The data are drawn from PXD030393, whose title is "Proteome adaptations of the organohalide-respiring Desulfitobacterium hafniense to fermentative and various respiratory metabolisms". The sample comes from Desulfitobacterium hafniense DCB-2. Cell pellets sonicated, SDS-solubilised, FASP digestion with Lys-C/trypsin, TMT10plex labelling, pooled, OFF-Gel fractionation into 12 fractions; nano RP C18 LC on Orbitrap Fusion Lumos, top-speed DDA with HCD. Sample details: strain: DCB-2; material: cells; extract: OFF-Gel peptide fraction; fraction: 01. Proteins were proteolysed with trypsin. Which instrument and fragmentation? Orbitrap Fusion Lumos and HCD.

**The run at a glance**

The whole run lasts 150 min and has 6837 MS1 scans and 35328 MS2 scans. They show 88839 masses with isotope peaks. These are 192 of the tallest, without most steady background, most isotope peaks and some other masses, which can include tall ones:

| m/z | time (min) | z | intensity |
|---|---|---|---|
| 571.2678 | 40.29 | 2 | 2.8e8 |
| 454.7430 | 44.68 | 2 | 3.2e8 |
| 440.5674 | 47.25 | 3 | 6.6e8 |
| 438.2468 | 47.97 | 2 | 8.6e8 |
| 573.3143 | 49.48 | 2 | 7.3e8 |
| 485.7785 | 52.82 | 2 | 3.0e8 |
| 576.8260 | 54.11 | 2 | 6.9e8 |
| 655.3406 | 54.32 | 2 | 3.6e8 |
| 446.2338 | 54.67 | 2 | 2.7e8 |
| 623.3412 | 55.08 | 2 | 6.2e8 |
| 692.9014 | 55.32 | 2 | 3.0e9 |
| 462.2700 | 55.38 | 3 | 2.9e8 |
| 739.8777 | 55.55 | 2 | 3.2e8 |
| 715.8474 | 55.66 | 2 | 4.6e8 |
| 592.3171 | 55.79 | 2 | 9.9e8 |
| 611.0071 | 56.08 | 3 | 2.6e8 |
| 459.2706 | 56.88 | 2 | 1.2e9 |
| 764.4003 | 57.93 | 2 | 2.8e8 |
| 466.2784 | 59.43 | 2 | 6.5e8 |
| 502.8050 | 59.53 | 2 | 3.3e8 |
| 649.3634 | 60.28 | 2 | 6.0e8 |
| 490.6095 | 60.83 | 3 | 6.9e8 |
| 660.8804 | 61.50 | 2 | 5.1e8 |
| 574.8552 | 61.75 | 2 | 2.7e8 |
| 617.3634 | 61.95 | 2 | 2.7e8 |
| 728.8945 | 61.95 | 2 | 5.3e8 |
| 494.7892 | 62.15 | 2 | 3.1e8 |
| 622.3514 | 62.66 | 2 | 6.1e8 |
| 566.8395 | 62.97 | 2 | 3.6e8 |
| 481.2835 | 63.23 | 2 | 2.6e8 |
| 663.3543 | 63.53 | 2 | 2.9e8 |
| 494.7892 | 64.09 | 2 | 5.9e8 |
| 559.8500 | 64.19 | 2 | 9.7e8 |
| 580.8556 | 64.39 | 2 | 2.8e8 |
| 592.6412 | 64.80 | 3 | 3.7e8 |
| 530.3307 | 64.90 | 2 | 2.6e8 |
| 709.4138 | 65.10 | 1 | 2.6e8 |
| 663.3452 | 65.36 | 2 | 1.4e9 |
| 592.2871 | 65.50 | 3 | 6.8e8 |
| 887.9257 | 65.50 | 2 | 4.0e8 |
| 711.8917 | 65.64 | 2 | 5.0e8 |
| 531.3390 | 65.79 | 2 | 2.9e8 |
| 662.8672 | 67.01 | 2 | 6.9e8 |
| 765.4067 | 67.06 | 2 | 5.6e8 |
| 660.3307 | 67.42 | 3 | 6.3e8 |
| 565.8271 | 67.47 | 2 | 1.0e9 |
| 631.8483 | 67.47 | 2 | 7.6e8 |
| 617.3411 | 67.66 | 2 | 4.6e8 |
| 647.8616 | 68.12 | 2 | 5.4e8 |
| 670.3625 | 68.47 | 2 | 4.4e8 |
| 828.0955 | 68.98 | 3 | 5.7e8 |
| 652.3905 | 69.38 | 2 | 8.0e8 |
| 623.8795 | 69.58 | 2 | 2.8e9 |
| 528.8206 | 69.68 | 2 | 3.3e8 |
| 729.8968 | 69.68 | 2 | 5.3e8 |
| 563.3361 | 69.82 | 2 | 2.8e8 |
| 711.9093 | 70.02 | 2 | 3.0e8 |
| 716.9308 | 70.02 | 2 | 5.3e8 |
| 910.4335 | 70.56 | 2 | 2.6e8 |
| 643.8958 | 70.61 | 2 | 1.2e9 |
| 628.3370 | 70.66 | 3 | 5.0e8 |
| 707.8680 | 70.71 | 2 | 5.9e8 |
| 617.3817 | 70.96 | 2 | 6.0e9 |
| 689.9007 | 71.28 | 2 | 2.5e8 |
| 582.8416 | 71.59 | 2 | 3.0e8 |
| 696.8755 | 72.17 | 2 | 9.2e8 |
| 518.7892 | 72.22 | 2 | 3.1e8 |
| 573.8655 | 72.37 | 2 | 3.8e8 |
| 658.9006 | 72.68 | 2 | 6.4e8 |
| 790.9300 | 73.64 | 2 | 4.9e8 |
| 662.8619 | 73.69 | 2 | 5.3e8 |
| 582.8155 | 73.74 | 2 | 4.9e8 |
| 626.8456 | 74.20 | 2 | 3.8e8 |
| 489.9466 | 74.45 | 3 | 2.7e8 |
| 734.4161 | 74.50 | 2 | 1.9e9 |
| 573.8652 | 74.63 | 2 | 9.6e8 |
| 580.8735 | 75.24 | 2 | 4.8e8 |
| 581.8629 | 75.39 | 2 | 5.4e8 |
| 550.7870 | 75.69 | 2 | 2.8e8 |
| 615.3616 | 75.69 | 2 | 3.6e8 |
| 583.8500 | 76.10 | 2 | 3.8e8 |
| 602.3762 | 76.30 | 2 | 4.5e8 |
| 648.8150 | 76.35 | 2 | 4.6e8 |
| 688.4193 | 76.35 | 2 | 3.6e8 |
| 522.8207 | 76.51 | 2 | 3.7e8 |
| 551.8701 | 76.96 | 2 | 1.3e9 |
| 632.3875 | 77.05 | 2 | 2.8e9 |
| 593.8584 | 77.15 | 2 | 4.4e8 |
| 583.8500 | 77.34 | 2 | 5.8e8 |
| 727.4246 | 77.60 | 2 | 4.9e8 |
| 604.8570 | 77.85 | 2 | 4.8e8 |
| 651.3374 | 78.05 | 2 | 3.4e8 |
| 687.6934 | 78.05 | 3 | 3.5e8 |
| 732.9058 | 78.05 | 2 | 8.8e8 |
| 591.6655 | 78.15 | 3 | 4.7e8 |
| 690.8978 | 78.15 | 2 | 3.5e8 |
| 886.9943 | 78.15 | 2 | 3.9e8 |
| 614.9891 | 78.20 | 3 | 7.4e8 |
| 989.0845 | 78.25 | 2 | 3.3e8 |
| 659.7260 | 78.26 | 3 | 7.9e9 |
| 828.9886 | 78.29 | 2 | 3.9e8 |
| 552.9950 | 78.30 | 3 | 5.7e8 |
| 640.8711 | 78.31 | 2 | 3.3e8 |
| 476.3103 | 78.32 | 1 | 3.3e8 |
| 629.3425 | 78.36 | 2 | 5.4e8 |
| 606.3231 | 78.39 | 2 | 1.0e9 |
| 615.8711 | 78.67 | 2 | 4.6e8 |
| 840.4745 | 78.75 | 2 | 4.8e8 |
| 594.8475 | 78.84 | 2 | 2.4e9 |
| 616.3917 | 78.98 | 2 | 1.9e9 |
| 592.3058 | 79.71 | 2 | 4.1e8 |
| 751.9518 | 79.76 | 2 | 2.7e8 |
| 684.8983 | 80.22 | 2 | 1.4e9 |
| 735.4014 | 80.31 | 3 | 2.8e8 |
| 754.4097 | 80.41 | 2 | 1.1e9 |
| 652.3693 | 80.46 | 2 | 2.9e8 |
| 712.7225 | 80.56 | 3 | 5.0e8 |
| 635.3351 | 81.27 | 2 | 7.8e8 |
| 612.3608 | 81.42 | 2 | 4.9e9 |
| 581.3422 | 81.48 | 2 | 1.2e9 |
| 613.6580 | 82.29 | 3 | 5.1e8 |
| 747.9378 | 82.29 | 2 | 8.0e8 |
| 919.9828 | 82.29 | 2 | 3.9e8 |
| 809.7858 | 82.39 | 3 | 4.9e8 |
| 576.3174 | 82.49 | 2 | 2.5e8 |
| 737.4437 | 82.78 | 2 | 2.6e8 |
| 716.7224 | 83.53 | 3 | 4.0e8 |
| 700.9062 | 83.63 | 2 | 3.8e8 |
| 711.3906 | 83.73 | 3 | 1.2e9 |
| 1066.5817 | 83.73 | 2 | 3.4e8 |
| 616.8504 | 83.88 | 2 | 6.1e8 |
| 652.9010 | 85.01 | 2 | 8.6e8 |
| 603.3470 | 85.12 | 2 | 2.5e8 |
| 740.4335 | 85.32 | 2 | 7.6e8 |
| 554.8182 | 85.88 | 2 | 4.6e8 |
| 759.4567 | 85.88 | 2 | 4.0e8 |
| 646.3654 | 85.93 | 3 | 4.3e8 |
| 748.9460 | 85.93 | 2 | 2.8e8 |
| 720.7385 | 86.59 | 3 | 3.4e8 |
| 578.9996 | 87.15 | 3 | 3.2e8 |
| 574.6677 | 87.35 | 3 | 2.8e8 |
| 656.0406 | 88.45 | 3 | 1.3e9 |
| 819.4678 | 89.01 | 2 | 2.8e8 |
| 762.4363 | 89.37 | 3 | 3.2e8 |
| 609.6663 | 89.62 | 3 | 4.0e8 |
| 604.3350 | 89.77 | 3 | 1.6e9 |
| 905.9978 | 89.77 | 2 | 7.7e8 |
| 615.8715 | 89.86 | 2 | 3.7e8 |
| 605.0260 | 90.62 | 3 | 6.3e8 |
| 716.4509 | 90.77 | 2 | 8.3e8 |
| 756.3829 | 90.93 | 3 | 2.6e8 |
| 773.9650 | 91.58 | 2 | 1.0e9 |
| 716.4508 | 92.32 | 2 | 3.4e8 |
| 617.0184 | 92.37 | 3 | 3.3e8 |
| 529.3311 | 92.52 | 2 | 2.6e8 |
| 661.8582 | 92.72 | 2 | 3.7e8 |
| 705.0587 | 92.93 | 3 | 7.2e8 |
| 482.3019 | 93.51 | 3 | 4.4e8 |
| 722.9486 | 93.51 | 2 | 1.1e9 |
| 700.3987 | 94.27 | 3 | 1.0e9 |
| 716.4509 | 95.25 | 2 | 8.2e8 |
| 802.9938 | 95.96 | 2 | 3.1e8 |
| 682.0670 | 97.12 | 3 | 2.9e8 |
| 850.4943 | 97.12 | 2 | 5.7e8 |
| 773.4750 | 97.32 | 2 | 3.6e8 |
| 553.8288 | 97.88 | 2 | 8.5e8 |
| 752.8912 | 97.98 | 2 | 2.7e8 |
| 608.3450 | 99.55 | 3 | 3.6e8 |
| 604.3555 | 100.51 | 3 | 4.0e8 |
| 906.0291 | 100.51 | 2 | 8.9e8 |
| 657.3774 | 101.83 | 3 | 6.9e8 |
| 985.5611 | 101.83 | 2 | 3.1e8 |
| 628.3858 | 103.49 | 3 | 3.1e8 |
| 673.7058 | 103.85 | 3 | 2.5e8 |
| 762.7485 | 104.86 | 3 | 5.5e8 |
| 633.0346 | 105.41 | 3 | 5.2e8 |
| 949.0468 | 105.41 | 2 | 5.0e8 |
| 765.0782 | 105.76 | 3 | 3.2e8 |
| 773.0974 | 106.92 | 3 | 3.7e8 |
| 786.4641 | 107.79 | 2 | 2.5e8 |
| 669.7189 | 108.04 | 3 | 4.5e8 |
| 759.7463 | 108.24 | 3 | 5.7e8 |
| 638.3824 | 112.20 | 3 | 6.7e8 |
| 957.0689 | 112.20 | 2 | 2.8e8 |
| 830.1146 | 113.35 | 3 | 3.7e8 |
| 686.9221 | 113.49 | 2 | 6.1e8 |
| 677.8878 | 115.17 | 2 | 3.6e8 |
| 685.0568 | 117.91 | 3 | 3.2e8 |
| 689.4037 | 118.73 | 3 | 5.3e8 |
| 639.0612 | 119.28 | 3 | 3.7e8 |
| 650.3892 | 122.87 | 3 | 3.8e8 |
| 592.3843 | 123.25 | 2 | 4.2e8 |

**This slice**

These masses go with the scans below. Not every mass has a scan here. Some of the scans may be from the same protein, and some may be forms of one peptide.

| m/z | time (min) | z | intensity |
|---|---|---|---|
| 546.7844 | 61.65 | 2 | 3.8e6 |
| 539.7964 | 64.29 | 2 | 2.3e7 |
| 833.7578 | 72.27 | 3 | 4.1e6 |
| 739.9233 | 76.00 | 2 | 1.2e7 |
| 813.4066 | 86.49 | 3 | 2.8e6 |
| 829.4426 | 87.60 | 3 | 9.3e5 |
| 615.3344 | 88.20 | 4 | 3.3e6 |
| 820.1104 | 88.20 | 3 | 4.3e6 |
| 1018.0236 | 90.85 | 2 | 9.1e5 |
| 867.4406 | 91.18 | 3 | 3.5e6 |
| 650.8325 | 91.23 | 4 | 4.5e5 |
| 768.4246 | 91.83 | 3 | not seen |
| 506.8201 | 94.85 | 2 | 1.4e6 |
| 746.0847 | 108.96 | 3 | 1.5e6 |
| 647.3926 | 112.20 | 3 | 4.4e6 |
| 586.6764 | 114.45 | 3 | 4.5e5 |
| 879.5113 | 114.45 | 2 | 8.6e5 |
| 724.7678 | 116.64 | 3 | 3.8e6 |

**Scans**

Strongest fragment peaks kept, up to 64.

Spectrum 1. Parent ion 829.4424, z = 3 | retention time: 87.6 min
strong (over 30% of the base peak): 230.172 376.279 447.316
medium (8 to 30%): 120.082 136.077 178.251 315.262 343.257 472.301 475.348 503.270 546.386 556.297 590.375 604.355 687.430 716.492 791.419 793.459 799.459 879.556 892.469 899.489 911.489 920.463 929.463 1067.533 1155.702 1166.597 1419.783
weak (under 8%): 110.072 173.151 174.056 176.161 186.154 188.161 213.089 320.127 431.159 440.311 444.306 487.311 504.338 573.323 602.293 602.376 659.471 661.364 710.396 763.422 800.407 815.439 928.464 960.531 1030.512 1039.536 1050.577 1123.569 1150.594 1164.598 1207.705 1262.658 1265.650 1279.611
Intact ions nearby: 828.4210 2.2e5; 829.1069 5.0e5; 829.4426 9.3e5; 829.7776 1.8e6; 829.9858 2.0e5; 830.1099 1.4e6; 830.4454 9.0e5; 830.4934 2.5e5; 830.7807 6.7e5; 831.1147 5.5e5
Fragment matches: [(376.279, "y1 +K(+229.16)"), (1207.705, "y6"), (604.355, "y6(2+)"), (1419.783, "y8 +PD"), (710.396, "y8(2+)"), (343.257, "b1 +(+229.16)-I"), (472.301, "b2 +E"), (791.419, "b4 +TW(+31.99)"), (920.463, "b5 +E"), (1067.533, "b6 +F"), (1279.611, "b8 +PD"), (487.311, "y4-H2O(2+)"), (315.262, "a1"), (444.306, "a2"), (763.422, "a4"), (892.469, "a5"), (1039.536, "a6"), (120.082, "imm F"), (230.172, "intact tag")]
Peptide call: (+229.16)-IETW(+31.99)EFPDSEEEK(+229.16)K(+229.16)
Match confidence: 90%
Source protein: Oxidoreductase domain protein (Dhaf_4503, B8FWK6)

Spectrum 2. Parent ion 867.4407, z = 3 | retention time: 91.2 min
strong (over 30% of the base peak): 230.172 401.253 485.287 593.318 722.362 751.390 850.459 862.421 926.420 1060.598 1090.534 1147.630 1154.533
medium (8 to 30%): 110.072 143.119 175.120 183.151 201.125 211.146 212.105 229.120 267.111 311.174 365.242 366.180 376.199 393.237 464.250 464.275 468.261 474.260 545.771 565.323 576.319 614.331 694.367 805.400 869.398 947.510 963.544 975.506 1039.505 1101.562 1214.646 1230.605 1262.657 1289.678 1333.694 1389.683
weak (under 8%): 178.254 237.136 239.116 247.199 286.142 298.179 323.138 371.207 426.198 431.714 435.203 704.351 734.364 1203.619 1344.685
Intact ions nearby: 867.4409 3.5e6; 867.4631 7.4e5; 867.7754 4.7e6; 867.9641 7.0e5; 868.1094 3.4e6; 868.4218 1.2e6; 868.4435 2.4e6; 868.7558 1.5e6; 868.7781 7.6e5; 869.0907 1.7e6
Fragment matches: [(175.120, "y1 +R"), (485.287, "y4 +PNV"), (614.331, "y5 +E"), (751.390, "y6 +H"), (376.199, "y6(2+)"), (850.459, "y7 +V"), (963.544, "y8 +L"), (1060.598, "y9 +P"), (1147.630, "y10 +S"), (1262.657, "y11 +D"), (1333.694, "y12 +A"), (393.237, "b1 +(+229.16)-Y"), (464.275, "b2 +A"), (593.318, "b3 +E"), (722.362, "b4 +E"), (869.398, "b5 +M(+15.99)"), (926.420, "b6 +G"), (1039.505, "b7 +I"), (1154.533, "b8 +D"), (371.207, "y3-NH3"), (468.261, "y4-NH3"), (734.364, "y6-NH3"), (704.351, "b4-H2O"), (805.400, "b5-CH4SO"), (862.421, "b6-CH4SO"), (975.506, "b7-CH4SO"), (1090.534, "b8-CH4SO"), (1203.619, "b9-CH4SO"), (1389.683, "b11-CH4SO"), (365.242, "a1"), (565.323, "a3"), (694.367, "a4"), (183.151, "PL-CO internal"), (201.125, "ID-CO internal"), (211.146, "PL internal"), (212.105, "PN internal"), (229.120, "ID internal"), (237.136, "VH internal"), (239.116, "HE-CO internal"), (267.111, "HE internal"), (286.142, "GID internal"), (298.179, "SPL internal"), (311.174, "PNV internal"), (366.180, "VHE internal"), (576.319, "PLVHE internal"), (110.072, "imm H"), (230.172, "intact tag")]
Peptide call: (+229.16)-YAEEM(+15.99)GIDLADSPLVHEPNVR
Match confidence: 99%
Source protein: Phosphate butyryltransferase (Dhaf_3543, B8FQA0)

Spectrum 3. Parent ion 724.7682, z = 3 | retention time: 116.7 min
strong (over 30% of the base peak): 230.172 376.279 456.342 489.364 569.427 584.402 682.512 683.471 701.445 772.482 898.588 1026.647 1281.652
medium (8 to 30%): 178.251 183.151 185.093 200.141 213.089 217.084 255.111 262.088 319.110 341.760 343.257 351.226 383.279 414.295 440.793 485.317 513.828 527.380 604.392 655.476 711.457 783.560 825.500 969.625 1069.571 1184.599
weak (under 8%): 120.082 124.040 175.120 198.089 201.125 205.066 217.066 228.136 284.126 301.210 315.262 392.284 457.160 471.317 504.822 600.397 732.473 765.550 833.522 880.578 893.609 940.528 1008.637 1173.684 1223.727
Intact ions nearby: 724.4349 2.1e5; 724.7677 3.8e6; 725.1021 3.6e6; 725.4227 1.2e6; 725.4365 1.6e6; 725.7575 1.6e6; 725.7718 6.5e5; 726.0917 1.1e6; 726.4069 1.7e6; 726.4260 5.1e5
Fragment matches: [(376.279, "y1 +K(+229.16)"), (489.364, "y2 +I"), (604.392, "y3 +D"), (701.445, "y4 +P"), (351.226, "y4(2+)"), (772.482, "y5 +A"), (343.257, "b1 +(+229.16)-L"), (456.342, "b2 +L"), (569.427, "b3 +L"), (682.512, "b4 +I"), (783.560, "b5 +T"), (898.588, "b6 +D"), (969.625, "b7 +A"), (1026.647, "b8 +G"), (1173.684, "b9 +M(+15.99)"), (765.550, "b5-H2O"), (880.578, "b6-H2O"), (1008.637, "b8-H2O"), (1223.727, "b10-CH4SO"), (315.262, "a1"), (185.093, "PD-CO internal"), (200.141, "NI-CO internal"), (205.066, "GM(+15.99) internal"), (213.089, "PD internal"), (217.084, "TD internal"), (228.136, "NI internal"), (262.088, "M(+15.99)N internal"), (284.126, "APD internal"), (319.110, "GM(+15.99)N internal"), (230.172, "intact tag")]
Peptide call: (+229.16)-LLLITDAGM(+15.99)NIAPDIK(+229.16)
Match confidence: 99%
Source protein: Phosphate butyryltransferase (Dhaf_3543, B8FQA0)

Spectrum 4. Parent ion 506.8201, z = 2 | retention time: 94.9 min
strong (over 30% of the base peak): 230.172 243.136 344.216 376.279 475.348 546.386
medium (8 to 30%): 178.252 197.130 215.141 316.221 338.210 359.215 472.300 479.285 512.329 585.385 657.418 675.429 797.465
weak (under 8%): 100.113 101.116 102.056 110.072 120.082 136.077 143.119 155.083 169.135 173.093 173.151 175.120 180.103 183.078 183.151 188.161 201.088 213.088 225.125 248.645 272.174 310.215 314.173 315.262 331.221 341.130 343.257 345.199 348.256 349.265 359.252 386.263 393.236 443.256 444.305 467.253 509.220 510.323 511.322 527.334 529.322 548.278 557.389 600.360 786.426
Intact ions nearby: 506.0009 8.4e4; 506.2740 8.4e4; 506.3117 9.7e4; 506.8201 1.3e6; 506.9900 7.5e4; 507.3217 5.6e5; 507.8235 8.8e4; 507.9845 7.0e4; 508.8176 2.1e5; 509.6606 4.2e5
Fragment matches: [(102.056, "imm E"), (230.172, "intact tag")]
Peptide call: (+229.16)-AEIIIPQ
Match confidence: 30%
Alternative assignments: other, 70%
Source protein: Secretion protein HlyD family protein (Dhaf_2115, B8FS13), if the peptide is right

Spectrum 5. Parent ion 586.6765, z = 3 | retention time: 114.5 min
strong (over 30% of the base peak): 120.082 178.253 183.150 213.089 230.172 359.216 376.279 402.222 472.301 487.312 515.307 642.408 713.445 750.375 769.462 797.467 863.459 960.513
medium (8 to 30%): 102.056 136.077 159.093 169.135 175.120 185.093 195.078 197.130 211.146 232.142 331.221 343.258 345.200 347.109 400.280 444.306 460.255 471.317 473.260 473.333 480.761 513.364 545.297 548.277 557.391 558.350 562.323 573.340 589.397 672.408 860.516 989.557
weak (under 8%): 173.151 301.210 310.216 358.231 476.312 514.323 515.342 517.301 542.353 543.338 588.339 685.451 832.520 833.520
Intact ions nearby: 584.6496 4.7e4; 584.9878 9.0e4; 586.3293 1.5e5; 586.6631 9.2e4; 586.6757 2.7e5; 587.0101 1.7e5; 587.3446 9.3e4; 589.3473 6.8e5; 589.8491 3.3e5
Fragment matches: [(175.120, "y1 +R"), (960.513, "y9"), (480.761, "y9(2+)"), (343.258, "b1 +(+229.16)-I"), (400.280, "b2 +G"), (513.364, "b3 +I"), (642.408, "b4 +E"), (102.056, "imm E"), (230.172, "intact tag")]
Peptide call: (+229.16)-IGIEGVESNLGTAIR
Match confidence: 40%
Alternative assignments: other, 60%
Source protein: EamA domain-containing protein (DSY0241, Q251L2), if the peptide is right

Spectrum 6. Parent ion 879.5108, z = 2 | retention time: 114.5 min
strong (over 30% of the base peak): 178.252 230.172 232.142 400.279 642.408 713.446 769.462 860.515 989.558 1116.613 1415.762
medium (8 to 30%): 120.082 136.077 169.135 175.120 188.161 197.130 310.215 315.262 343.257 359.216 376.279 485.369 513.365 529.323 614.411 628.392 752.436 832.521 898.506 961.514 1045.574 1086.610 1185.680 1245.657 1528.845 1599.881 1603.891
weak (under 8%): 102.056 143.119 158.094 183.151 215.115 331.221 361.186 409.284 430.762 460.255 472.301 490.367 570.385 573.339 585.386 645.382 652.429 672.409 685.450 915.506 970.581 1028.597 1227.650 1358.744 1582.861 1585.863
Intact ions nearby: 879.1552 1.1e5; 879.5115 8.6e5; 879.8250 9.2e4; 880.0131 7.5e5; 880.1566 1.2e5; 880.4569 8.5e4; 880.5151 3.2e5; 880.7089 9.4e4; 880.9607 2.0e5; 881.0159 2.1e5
Fragment matches: [(175.120, "y1 +R"), (1116.613, "y11"), (1245.657, "y12 +E"), (1358.744, "y13 +I"), (1415.762, "y14 +G"), (343.257, "b1 +(+229.16)-I"), (400.279, "b2 +G"), (513.365, "b3 +I"), (642.408, "b4 +E"), (158.094, "y1-NH3"), (1227.650, "y12-H2O"), (315.262, "a1"), (485.369, "a3"), (614.411, "a4"), (102.056, "imm E"), (230.172, "intact tag")]
Peptide call: (+229.16)-IGIEGVESNLGTAIR
Match confidence: 75%
Alternative assignments: other, 25%
Source protein: EamA domain-containing protein (DSY0241, Q251L2), if the peptide is right

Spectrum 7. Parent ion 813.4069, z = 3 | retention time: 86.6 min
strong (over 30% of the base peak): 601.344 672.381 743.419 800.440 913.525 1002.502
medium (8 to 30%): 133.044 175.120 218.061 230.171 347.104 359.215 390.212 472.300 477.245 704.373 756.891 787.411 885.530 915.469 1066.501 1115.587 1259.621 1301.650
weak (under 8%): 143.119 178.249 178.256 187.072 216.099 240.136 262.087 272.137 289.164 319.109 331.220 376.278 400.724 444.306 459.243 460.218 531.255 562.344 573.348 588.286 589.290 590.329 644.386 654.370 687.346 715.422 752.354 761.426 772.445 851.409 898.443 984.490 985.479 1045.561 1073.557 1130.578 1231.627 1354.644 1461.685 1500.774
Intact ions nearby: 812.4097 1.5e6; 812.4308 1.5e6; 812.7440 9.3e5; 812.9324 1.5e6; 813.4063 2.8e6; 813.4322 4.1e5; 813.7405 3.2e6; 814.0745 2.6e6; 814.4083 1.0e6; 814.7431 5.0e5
Fragment matches: [(175.120, "y1 +R"), (289.164, "y2 +N"), (390.212, "y3 +T"), (477.245, "y4 +S"), (590.329, "y5 +L"), (704.373, "y6 +N"), (851.409, "y7 +M(+15.99)"), (1066.501, "y9 +SQ"), (359.215, "b1 +(+229.16)-E"), (472.300, "b2 +L"), (601.344, "b3 +E"), (672.381, "b4 +A"), (743.419, "b5 +A"), (800.440, "b6 +G"), (913.525, "b7 +L"), (1073.557, "b8 +C(+57.02)"), (1130.578, "b9 +G"), (1259.621, "b10 +E"), (272.137, "y2-NH3"), (460.218, "y4-NH3"), (687.346, "y6-NH3"), (787.411, "y7-CH4SO"), (915.469, "y8-CH4SO"), (1002.502, "y9-CH4SO"), (1115.587, "y10-CH4SO"), (1301.650, "y12-CH4SO"), (1461.685, "y13-CH4SO"), (654.370, "b4-H2O"), (331.220, "a1"), (444.306, "a2"), (573.348, "a3"), (644.386, "a4"), (715.422, "a5"), (772.445, "a6"), (885.530, "a7"), (1045.561, "a8"), (1231.627, "a10"), (187.072, "GE internal"), (216.099, "SQ internal"), (218.061, "C(+57.02)G internal"), (262.087, "M(+15.99)N internal"), (347.104, "C(+57.02)GE internal"), (133.044, "imm C(cam)"), (230.171, "intact tag")]
Peptide call: (+229.16)-ELEAAGLC(+57.02)GEISQM(+15.99)NLSTNR
Match confidence: 99%
Source protein: dTDP-4-dehydrorhamnose 3,5-epimerase (Dhaf_4171, B8FTT7)

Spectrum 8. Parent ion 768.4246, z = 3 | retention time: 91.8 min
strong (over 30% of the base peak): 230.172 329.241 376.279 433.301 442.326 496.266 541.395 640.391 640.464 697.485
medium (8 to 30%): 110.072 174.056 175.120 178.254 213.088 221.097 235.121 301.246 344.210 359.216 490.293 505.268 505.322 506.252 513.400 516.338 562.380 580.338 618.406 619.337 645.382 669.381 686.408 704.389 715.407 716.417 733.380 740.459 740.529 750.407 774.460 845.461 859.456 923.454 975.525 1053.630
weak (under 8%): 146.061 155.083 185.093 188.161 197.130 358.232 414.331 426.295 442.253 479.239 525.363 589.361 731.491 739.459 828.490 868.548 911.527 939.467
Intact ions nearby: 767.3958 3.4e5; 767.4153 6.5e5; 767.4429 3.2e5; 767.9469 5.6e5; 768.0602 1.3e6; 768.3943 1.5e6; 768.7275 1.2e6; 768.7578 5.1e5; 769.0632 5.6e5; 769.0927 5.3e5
Fragment matches: [(376.279, "y1 +K(+229.16)"), (562.380, "y3 +SV"), (774.460, "y5 +PD"), (358.232, "b1 +(+229.16)-Q"), (505.268, "b2 +M(+15.99)"), (715.407, "b4 +PI"), (828.490, "b5 +I"), (975.525, "b6 +M(+15.99)"), (911.527, "b6-CH4SO"), (230.172, "intact tag")]
Peptide call: (+229.16)-QM(+15.99)PIIM(+15.99)VPSDGVPDSVK(+229.16)
Match confidence: 90%
Source protein: Ig domain protein group 2 domain protein (Dhaf_1849, B8FQK0)

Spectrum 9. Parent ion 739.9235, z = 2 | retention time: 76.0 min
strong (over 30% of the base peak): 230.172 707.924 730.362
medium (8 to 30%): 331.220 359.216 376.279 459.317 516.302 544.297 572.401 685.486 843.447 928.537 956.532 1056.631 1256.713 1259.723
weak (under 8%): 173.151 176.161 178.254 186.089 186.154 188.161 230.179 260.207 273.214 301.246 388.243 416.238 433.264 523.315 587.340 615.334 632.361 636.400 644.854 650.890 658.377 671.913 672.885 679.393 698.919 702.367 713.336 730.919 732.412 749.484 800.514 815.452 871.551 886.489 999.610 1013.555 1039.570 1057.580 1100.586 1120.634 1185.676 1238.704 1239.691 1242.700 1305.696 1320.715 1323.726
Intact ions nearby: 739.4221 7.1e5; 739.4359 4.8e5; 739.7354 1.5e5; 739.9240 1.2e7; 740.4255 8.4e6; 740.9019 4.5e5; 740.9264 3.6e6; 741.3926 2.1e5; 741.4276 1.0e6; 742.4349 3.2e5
Fragment matches: [(376.279, "y1 +K(+229.16)"), (523.315, "y2 +M(+15.99)"), (636.400, "y3 +L"), (749.484, "y4 +L"), (1120.634, "y8"), (359.216, "b1 +(+229.16)-E"), (416.238, "b2 +G"), (544.297, "b3 +Q"), (615.334, "b4 +A"), (730.362, "b5 +D"), (843.447, "b6 +L"), (956.532, "b7 +L"), (459.317, "y2-CH4SO"), (572.401, "y3-CH4SO"), (685.486, "y4-CH4SO"), (800.514, "y5-CH4SO"), (871.551, "y6-CH4SO"), (999.610, "y7-CH4SO"), (1056.631, "y8-CH4SO"), (713.336, "b5-NH3"), (1039.570, "b8-CH4SO"), (331.220, "a1"), (388.243, "a2"), (516.302, "a3"), (587.340, "a4"), (702.367, "a5"), (815.452, "a6"), (928.537, "a7"), (707.924, "parent-CH4SO(2+)"), (730.919, "parent-H2O(2+)"), (230.172, "intact tag")]
Peptide call: (+229.16)-EGQADLLM(+15.99)K(+229.16)
Match confidence: 99%
Source protein: Phosphate butyryltransferase (Dhaf_3543, B8FQA0)

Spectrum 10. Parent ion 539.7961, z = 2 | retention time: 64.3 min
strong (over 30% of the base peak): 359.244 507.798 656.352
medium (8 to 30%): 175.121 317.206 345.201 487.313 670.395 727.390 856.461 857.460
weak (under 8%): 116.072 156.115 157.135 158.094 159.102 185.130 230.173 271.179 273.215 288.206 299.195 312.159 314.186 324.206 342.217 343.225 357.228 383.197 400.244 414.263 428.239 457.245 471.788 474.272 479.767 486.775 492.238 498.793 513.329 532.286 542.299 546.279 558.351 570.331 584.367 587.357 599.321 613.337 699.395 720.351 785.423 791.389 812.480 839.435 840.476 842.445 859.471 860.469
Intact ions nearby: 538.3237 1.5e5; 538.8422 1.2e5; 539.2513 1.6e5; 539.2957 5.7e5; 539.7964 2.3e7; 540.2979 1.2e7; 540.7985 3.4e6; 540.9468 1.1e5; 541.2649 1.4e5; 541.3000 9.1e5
Fragment matches: [(175.121, "y1 +R"), (288.206, "y2 +I"), (359.244, "y3 +A"), (474.272, "y4 +D"), (587.357, "y5 +I"), (345.201, "b1 +(+229.16)-D"), (492.238, "b2 +M(+15.99)"), (720.351, "b4 +ID"), (791.389, "b5 +A"), (158.094, "y1-NH3"), (271.179, "y2-NH3"), (342.217, "y3-NH3"), (457.245, "y4-NH3"), (570.331, "y5-NH3"), (670.395, "y6-CH4SO"), (428.239, "b2-CH4SO"), (656.352, "b4-CH4SO"), (727.390, "b5-CH4SO"), (840.476, "b6-CH4SO"), (317.206, "a1"), (507.798, "parent-CH4SO(2+)"), (230.173, "intact tag")]
Peptide call: (+229.16)-DM(+15.99)IDAIR
Match confidence: 99%
Source protein: Oxidoreductase domain protein (Dhaf_4503, B8FWK6)

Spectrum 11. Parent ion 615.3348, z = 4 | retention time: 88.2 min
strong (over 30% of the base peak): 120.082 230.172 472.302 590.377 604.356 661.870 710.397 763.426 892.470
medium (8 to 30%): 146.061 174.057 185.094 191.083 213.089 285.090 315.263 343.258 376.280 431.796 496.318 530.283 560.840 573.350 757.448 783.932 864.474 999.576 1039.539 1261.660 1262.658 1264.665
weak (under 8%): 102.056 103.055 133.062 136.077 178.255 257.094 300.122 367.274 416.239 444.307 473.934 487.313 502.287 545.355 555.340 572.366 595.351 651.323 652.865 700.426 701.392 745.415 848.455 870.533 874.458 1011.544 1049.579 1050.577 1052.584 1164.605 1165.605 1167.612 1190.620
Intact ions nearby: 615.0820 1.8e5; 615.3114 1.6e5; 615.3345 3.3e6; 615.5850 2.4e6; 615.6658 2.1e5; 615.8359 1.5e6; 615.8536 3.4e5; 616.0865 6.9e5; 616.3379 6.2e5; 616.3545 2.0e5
Relative to scan 1, the neutral mass is about 28.00 Da lighter. Recurring here: scan 1's b1, b2, y1, y6(2+) and y8(2+). Shifted by that mass: that scan's b4 to 763.426, b5 to 892.470, b6 to 1039.539.
Fragment matches: [(376.280, "y1 +K(+229.16)"), (367.274, "y2(2+) +K(+229.16)"), (431.796, "y3(2+) +E"), (496.318, "y4(2+) +E"), (560.840, "y5(2+) +E"), (604.356, "y6(2+) +S"), (661.870, "y7(2+) +D"), (710.397, "y8(2+) +P"), (473.934, "y8(3+)"), (783.932, "y9(2+) +F"), (848.455, "y10(2+) +E"), (343.258, "b1 +(+229.16)-I"), (472.302, "b2 +E"), (573.350, "b3 +T"), (763.426, "b4 +W(+3.99)"), (892.470, "b5 +E"), (1039.539, "b6 +F"), (487.313, "y4-H2O(2+)"), (595.351, "y6-H2O(2+)"), (652.865, "y7-H2O(2+)"), (701.392, "y8-H2O(2+)"), (555.340, "b3-H2O"), (745.415, "b4-H2O"), (874.458, "b5-H2O"), (315.263, "a1"), (444.307, "a2"), (545.355, "a3"), (864.474, "a5"), (1011.544, "a6"), (185.094, "PD-CO internal"), (213.089, "PD internal"), (300.122, "PDS internal"), (102.056, "imm E"), (120.082, "imm F"), (230.172, "intact tag")]
Peptide call: (+229.16)-IETW(+3.99)EFPDSEEEK(+229.16)K(+229.16)
Match confidence: 90%
Source protein: Oxidoreductase domain protein (Dhaf_4503, B8FWK6)

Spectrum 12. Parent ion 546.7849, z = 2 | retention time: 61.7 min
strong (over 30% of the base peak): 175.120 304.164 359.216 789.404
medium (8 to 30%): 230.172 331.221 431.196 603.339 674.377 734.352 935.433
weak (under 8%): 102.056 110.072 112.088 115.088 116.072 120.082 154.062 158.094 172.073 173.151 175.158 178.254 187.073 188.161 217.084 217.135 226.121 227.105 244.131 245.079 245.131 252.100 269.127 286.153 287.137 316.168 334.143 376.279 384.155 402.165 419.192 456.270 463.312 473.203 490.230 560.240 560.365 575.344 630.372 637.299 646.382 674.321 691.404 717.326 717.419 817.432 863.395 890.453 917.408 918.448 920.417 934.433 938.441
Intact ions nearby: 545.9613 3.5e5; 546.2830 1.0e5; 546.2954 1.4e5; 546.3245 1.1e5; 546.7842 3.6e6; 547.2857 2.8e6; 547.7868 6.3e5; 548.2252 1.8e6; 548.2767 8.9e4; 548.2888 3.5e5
Fragment matches: [(175.120, "y1 +R"), (304.164, "y2 +E"), (419.192, "y3 +D"), (490.230, "y4 +A"), (637.299, "y5 +F"), (734.352, "y6 +P"), (359.216, "b1 +(+229.16)-E"), (456.270, "b2 +P"), (603.339, "b3 +F"), (674.377, "b4 +A"), (789.404, "b5 +D"), (918.448, "b6 +E"), (158.094, "y1-NH3"), (286.153, "y2-H2O"), (287.137, "y2-NH3"), (402.165, "y3-NH3"), (473.203, "y4-NH3"), (717.326, "y6-NH3"), (331.221, "a1"), (575.344, "a3"), (646.382, "a4"), (890.453, "a6"), (187.073, "AD internal"), (217.084, "DE-CO internal"), (217.135, "PF-CO internal"), (245.079, "DE internal"), (245.131, "PF internal"), (316.168, "PFA internal"), (334.143, "FAD internal"), (431.196, "PFAD internal"), (560.240, "PFADE internal"), (102.056, "imm E"), (112.088, "imm R-NH3"), (120.082, "imm F"), (230.172, "intact tag")]
Peptide call: (+229.16)-EPFADER
Match confidence: 99%
Source protein: dTDP-4-dehydrorhamnose 3,5-epimerase (Dhaf_4171, B8FTT7)

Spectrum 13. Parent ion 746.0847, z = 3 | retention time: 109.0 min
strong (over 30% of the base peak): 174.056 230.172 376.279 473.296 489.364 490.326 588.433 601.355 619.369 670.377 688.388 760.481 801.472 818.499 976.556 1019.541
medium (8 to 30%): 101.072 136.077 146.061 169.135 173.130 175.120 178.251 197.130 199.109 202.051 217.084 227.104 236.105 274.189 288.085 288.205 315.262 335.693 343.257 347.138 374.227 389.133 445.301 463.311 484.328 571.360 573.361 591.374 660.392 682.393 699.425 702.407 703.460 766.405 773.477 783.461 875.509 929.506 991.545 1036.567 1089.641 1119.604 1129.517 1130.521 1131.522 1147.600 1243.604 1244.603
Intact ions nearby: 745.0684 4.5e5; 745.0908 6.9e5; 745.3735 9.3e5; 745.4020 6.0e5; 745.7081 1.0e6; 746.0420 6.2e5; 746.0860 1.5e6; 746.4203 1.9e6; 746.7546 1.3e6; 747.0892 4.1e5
Fragment matches: none
Peptide call: none found

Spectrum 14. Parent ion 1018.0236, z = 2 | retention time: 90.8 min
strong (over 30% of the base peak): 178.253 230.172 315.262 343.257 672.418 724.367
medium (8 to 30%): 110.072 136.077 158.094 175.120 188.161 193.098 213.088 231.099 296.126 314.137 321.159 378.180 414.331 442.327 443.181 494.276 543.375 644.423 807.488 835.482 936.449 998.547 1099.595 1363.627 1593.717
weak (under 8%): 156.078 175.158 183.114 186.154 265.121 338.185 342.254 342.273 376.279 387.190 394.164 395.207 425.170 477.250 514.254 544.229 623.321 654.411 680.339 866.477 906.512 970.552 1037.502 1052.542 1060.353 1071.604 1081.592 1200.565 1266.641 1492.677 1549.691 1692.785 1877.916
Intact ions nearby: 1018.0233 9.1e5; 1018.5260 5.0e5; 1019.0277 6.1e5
Fragment matches: [(175.120, "y1 +R"), (338.185, "y2 +Y"), (395.207, "y3 +G"), (494.276, "y4 +V"), (623.321, "y5 +E"), (724.367, "y6 +T"), (936.449, "y8 +PD"), (1037.502, "y9 +T"), (1200.565, "y10 +Y"), (1363.627, "y11 +Y"), (1492.677, "y12 +E"), (1593.717, "y13 +T"), (1692.785, "y14 +V"), (343.257, "b1 +(+229.16)-L"), (442.327, "b2 +V"), (543.375, "b3 +T"), (672.418, "b4 +E"), (835.482, "b5 +Y"), (998.547, "b6 +Y"), (1099.595, "b7 +T"), (158.094, "y1-NH3"), (321.159, "y2-NH3"), (378.180, "y3-NH3"), (477.250, "y4-NH3"), (654.411, "b4-H2O"), (1081.592, "b7-H2O"), (315.262, "a1"), (414.331, "a2"), (644.423, "a4"), (807.488, "a5"), (970.552, "a6"), (1071.604, "a7"), (213.088, "PD internal"), (231.099, "TE internal"), (265.121, "YT internal"), (296.126, "TPD-H2O internal"), (314.137, "TPD internal"), (387.190, "TEVG internal"), (394.164, "TEY internal"), (443.181, "PDTE internal"), (136.077, "imm Y"), (230.172, "intact tag")]
Peptide call: (+229.16)-LVTEYYTPDTEVGYR
Match confidence: 99%
Source protein: dTDP-4-dehydrorhamnose 3,5-epimerase (Dhaf_4171, B8FTT7)

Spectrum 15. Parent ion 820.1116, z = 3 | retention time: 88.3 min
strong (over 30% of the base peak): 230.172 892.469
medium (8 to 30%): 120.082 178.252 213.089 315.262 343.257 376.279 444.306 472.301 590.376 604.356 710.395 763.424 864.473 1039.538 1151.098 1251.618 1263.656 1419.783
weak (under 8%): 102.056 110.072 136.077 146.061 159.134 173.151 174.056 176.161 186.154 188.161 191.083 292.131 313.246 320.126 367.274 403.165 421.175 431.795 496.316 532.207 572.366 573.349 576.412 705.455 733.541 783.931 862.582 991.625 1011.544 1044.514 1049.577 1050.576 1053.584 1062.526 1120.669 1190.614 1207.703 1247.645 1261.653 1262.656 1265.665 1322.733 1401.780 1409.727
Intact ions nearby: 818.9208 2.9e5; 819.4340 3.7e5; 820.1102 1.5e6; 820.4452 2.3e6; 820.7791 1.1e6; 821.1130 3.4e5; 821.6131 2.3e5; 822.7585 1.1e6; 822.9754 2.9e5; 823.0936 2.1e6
Same neutral mass as scan 11, in a different charge state and at about the same time. Recurring here: scan 11's b6, y1, y2(2+), y3(2+), y4(2+), y6(2+), y8(2+) and y9(2+).
Fragment matches: [(376.279, "y1 +K(+229.16)"), (733.541, "y2 +K(+229.16)"), (367.274, "y2(2+)"), (862.582, "y3 +E"), (431.795, "y3(2+)"), (991.625, "y4 +E"), (496.316, "y4(2+)"), (1120.669, "y5 +E"), (1207.703, "y6 +S"), (604.356, "y6(2+)"), (1322.733, "y7 +D"), (1419.783, "y8 +P"), (710.395, "y8(2+)"), (783.931, "y9(2+) +F"), (343.257, "b1 +(+229.16)-I"), (472.301, "b2 +E"), (573.349, "b3 +T"), (763.424, "b4 +W(+3.99)"), (892.469, "b5 +E"), (1039.538, "b6 +F"), (1251.618, "b8 +PD"), (1401.780, "y8-H2O"), (315.262, "a1"), (444.306, "a2"), (864.473, "a5"), (1011.544, "a6"), (213.089, "PD internal"), (292.131, "TW(+3.99) internal"), (320.126, "W(+3.99)E internal"), (403.165, "ETW(+3.99)-H2O internal"), (421.175, "ETW(+3.99) internal"), (102.056, "imm E"), (120.082, "imm F"), (230.172, "intact tag")]
Peptide call: (+229.16)-IETW(+3.99)EFPDSEEEK(+229.16)K(+229.16)
Match confidence: 90%
Source protein: Oxidoreductase domain protein (Dhaf_4503, B8FWK6)

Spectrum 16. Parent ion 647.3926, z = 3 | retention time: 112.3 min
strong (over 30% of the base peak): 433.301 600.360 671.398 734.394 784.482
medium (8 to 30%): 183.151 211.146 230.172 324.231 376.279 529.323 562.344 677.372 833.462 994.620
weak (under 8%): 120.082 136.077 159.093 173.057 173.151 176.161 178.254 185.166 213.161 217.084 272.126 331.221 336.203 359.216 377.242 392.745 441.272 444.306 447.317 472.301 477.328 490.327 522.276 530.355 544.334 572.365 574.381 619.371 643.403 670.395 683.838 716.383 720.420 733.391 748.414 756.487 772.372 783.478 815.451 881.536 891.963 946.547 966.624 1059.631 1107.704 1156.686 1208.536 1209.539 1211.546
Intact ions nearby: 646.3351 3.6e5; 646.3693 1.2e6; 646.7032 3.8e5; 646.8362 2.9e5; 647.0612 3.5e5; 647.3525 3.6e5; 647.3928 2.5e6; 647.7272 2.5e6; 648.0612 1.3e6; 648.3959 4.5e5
Fragment matches: [(376.279, "y1 +K(+229.16)"), (433.301, "y2 +G"), (562.344, "y3 +E"), (677.372, "y4 +D"), (734.394, "y5 +G"), (833.462, "y6 +V"), (946.547, "y7 +L"), (1059.631, "y8 +I"), (1156.686, "y9 +P"), (359.216, "b1 +(+229.16)-E"), (472.301, "b2 +L"), (529.323, "b3 +G"), (600.360, "b4 +A"), (671.398, "b5 +A"), (784.482, "b6 +L"), (881.536, "b7 +P"), (994.620, "b8 +I"), (1107.704, "b9 +L"), (544.334, "y3-H2O"), (716.383, "y5-H2O"), (815.451, "y6-H2O"), (331.221, "a1"), (444.306, "a2"), (572.365, "a4"), (643.403, "a5"), (756.487, "a6"), (966.624, "a8"), (173.057, "GD internal"), (183.151, "LP-CO internal"), (185.166, "LV-CO internal"), (211.146, "LP internal"), (213.161, "LV internal"), (272.126, "VGD internal"), (324.231, "LPI internal"), (230.172, "intact tag")]
Peptide call: (+229.16)-ELGAALPILVGDEGK(+229.16)
Match confidence: 99%
Source protein: Phosphate butyryltransferase (Dhaf_3543, B8FQA0)

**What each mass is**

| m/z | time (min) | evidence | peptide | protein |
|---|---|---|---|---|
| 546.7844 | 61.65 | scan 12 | (+229.16)-EPFADER | dTDP-4-dehydrorhamnose 3,5-epimerase (B8FTT7) |
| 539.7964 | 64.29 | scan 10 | (+229.16)-DM(+15.99)IDAIR | Oxidoreductase domain protein (B8FWK6) |
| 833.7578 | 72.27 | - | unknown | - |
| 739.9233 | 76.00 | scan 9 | (+229.16)-EGQADLLM(+15.99)K(+229.16) | Phosphate butyryltransferase (B8FQA0) |
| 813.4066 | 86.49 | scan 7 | (+229.16)-ELEAAGLC(+57.02)GEISQM(+15.99)NLSTNR | dTDP-4-dehydrorhamnose 3,5-epimerase (B8FTT7) |
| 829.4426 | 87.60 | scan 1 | (+229.16)-IETW(+31.99)EFPDSEEEK(+229.16)K(+229.16) | Oxidoreductase domain protein (B8FWK6) |
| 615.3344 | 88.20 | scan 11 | (+229.16)-IETW(+3.99)EFPDSEEEK(+229.16)K(+229.16) | Oxidoreductase domain protein (B8FWK6) |
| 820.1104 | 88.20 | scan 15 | (+229.16)-IETW(+3.99)EFPDSEEEK(+229.16)K(+229.16) | Oxidoreductase domain protein (B8FWK6) |
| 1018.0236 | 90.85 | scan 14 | (+229.16)-LVTEYYTPDTEVGYR | dTDP-4-dehydrorhamnose 3,5-epimerase (B8FTT7) |
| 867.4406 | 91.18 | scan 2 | (+229.16)-YAEEM(+15.99)GIDLADSPLVHEPNVR | Phosphate butyryltransferase (B8FQA0) |
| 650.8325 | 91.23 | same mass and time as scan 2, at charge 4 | (+229.16)-YAEEM(+15.99)GIDLADSPLVHEPNVR | Phosphate butyryltransferase (B8FQA0) |
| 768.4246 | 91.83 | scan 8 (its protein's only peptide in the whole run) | (+229.16)-QM(+15.99)PIIM(+15.99)VPSDGVPDSVK(+229.16) | Ig domain protein group 2 domain protein (B8FQK0) (rests on one peptide) |
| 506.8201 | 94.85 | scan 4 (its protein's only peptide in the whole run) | (+229.16)-AEIIIPQ (only a guess) | Secretion protein HlyD family protein (B8FS13), if the peptide is right (rests on one peptide) |
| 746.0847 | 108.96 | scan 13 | unknown | - |
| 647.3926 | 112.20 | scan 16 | (+229.16)-ELGAALPILVGDEGK(+229.16) | Phosphate butyryltransferase (B8FQA0) |
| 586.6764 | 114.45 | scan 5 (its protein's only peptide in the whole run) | (+229.16)-IGIEGVESNLGTAIR (only a guess) | EamA domain-containing protein (Q251L2), if the peptide is right (rests on one peptide) |
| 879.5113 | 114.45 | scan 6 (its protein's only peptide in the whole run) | (+229.16)-IGIEGVESNLGTAIR (uncertain) | EamA domain-containing protein (Q251L2), if the peptide is right (rests on one peptide) |
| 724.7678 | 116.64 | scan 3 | (+229.16)-LLLITDAGM(+15.99)NIAPDIK(+229.16) | Phosphate butyryltransferase (B8FQA0) |

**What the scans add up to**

- Scans 1, 10, 11 and 15: 2 peptides of Oxidoreductase domain protein (Dhaf_4503, B8FWK6). These scans cover residues 264-277 and 301-307 of its 345 residues.
- Scans 2, 3, 9 and 16: 4 peptides of Phosphate butyryltransferase (Dhaf_3543, B8FQA0). These scans cover residues 35-49, 53-73, 85-93 and 132-147 of its 303 residues.
- Scans 7, 12 and 14: 3 peptides of dTDP-4-dehydrorhamnose 3,5-epimerase (Dhaf_4171, B8FTT7). These scans cover residues 17-23, 34-53 and 133-147 of its 178 residues.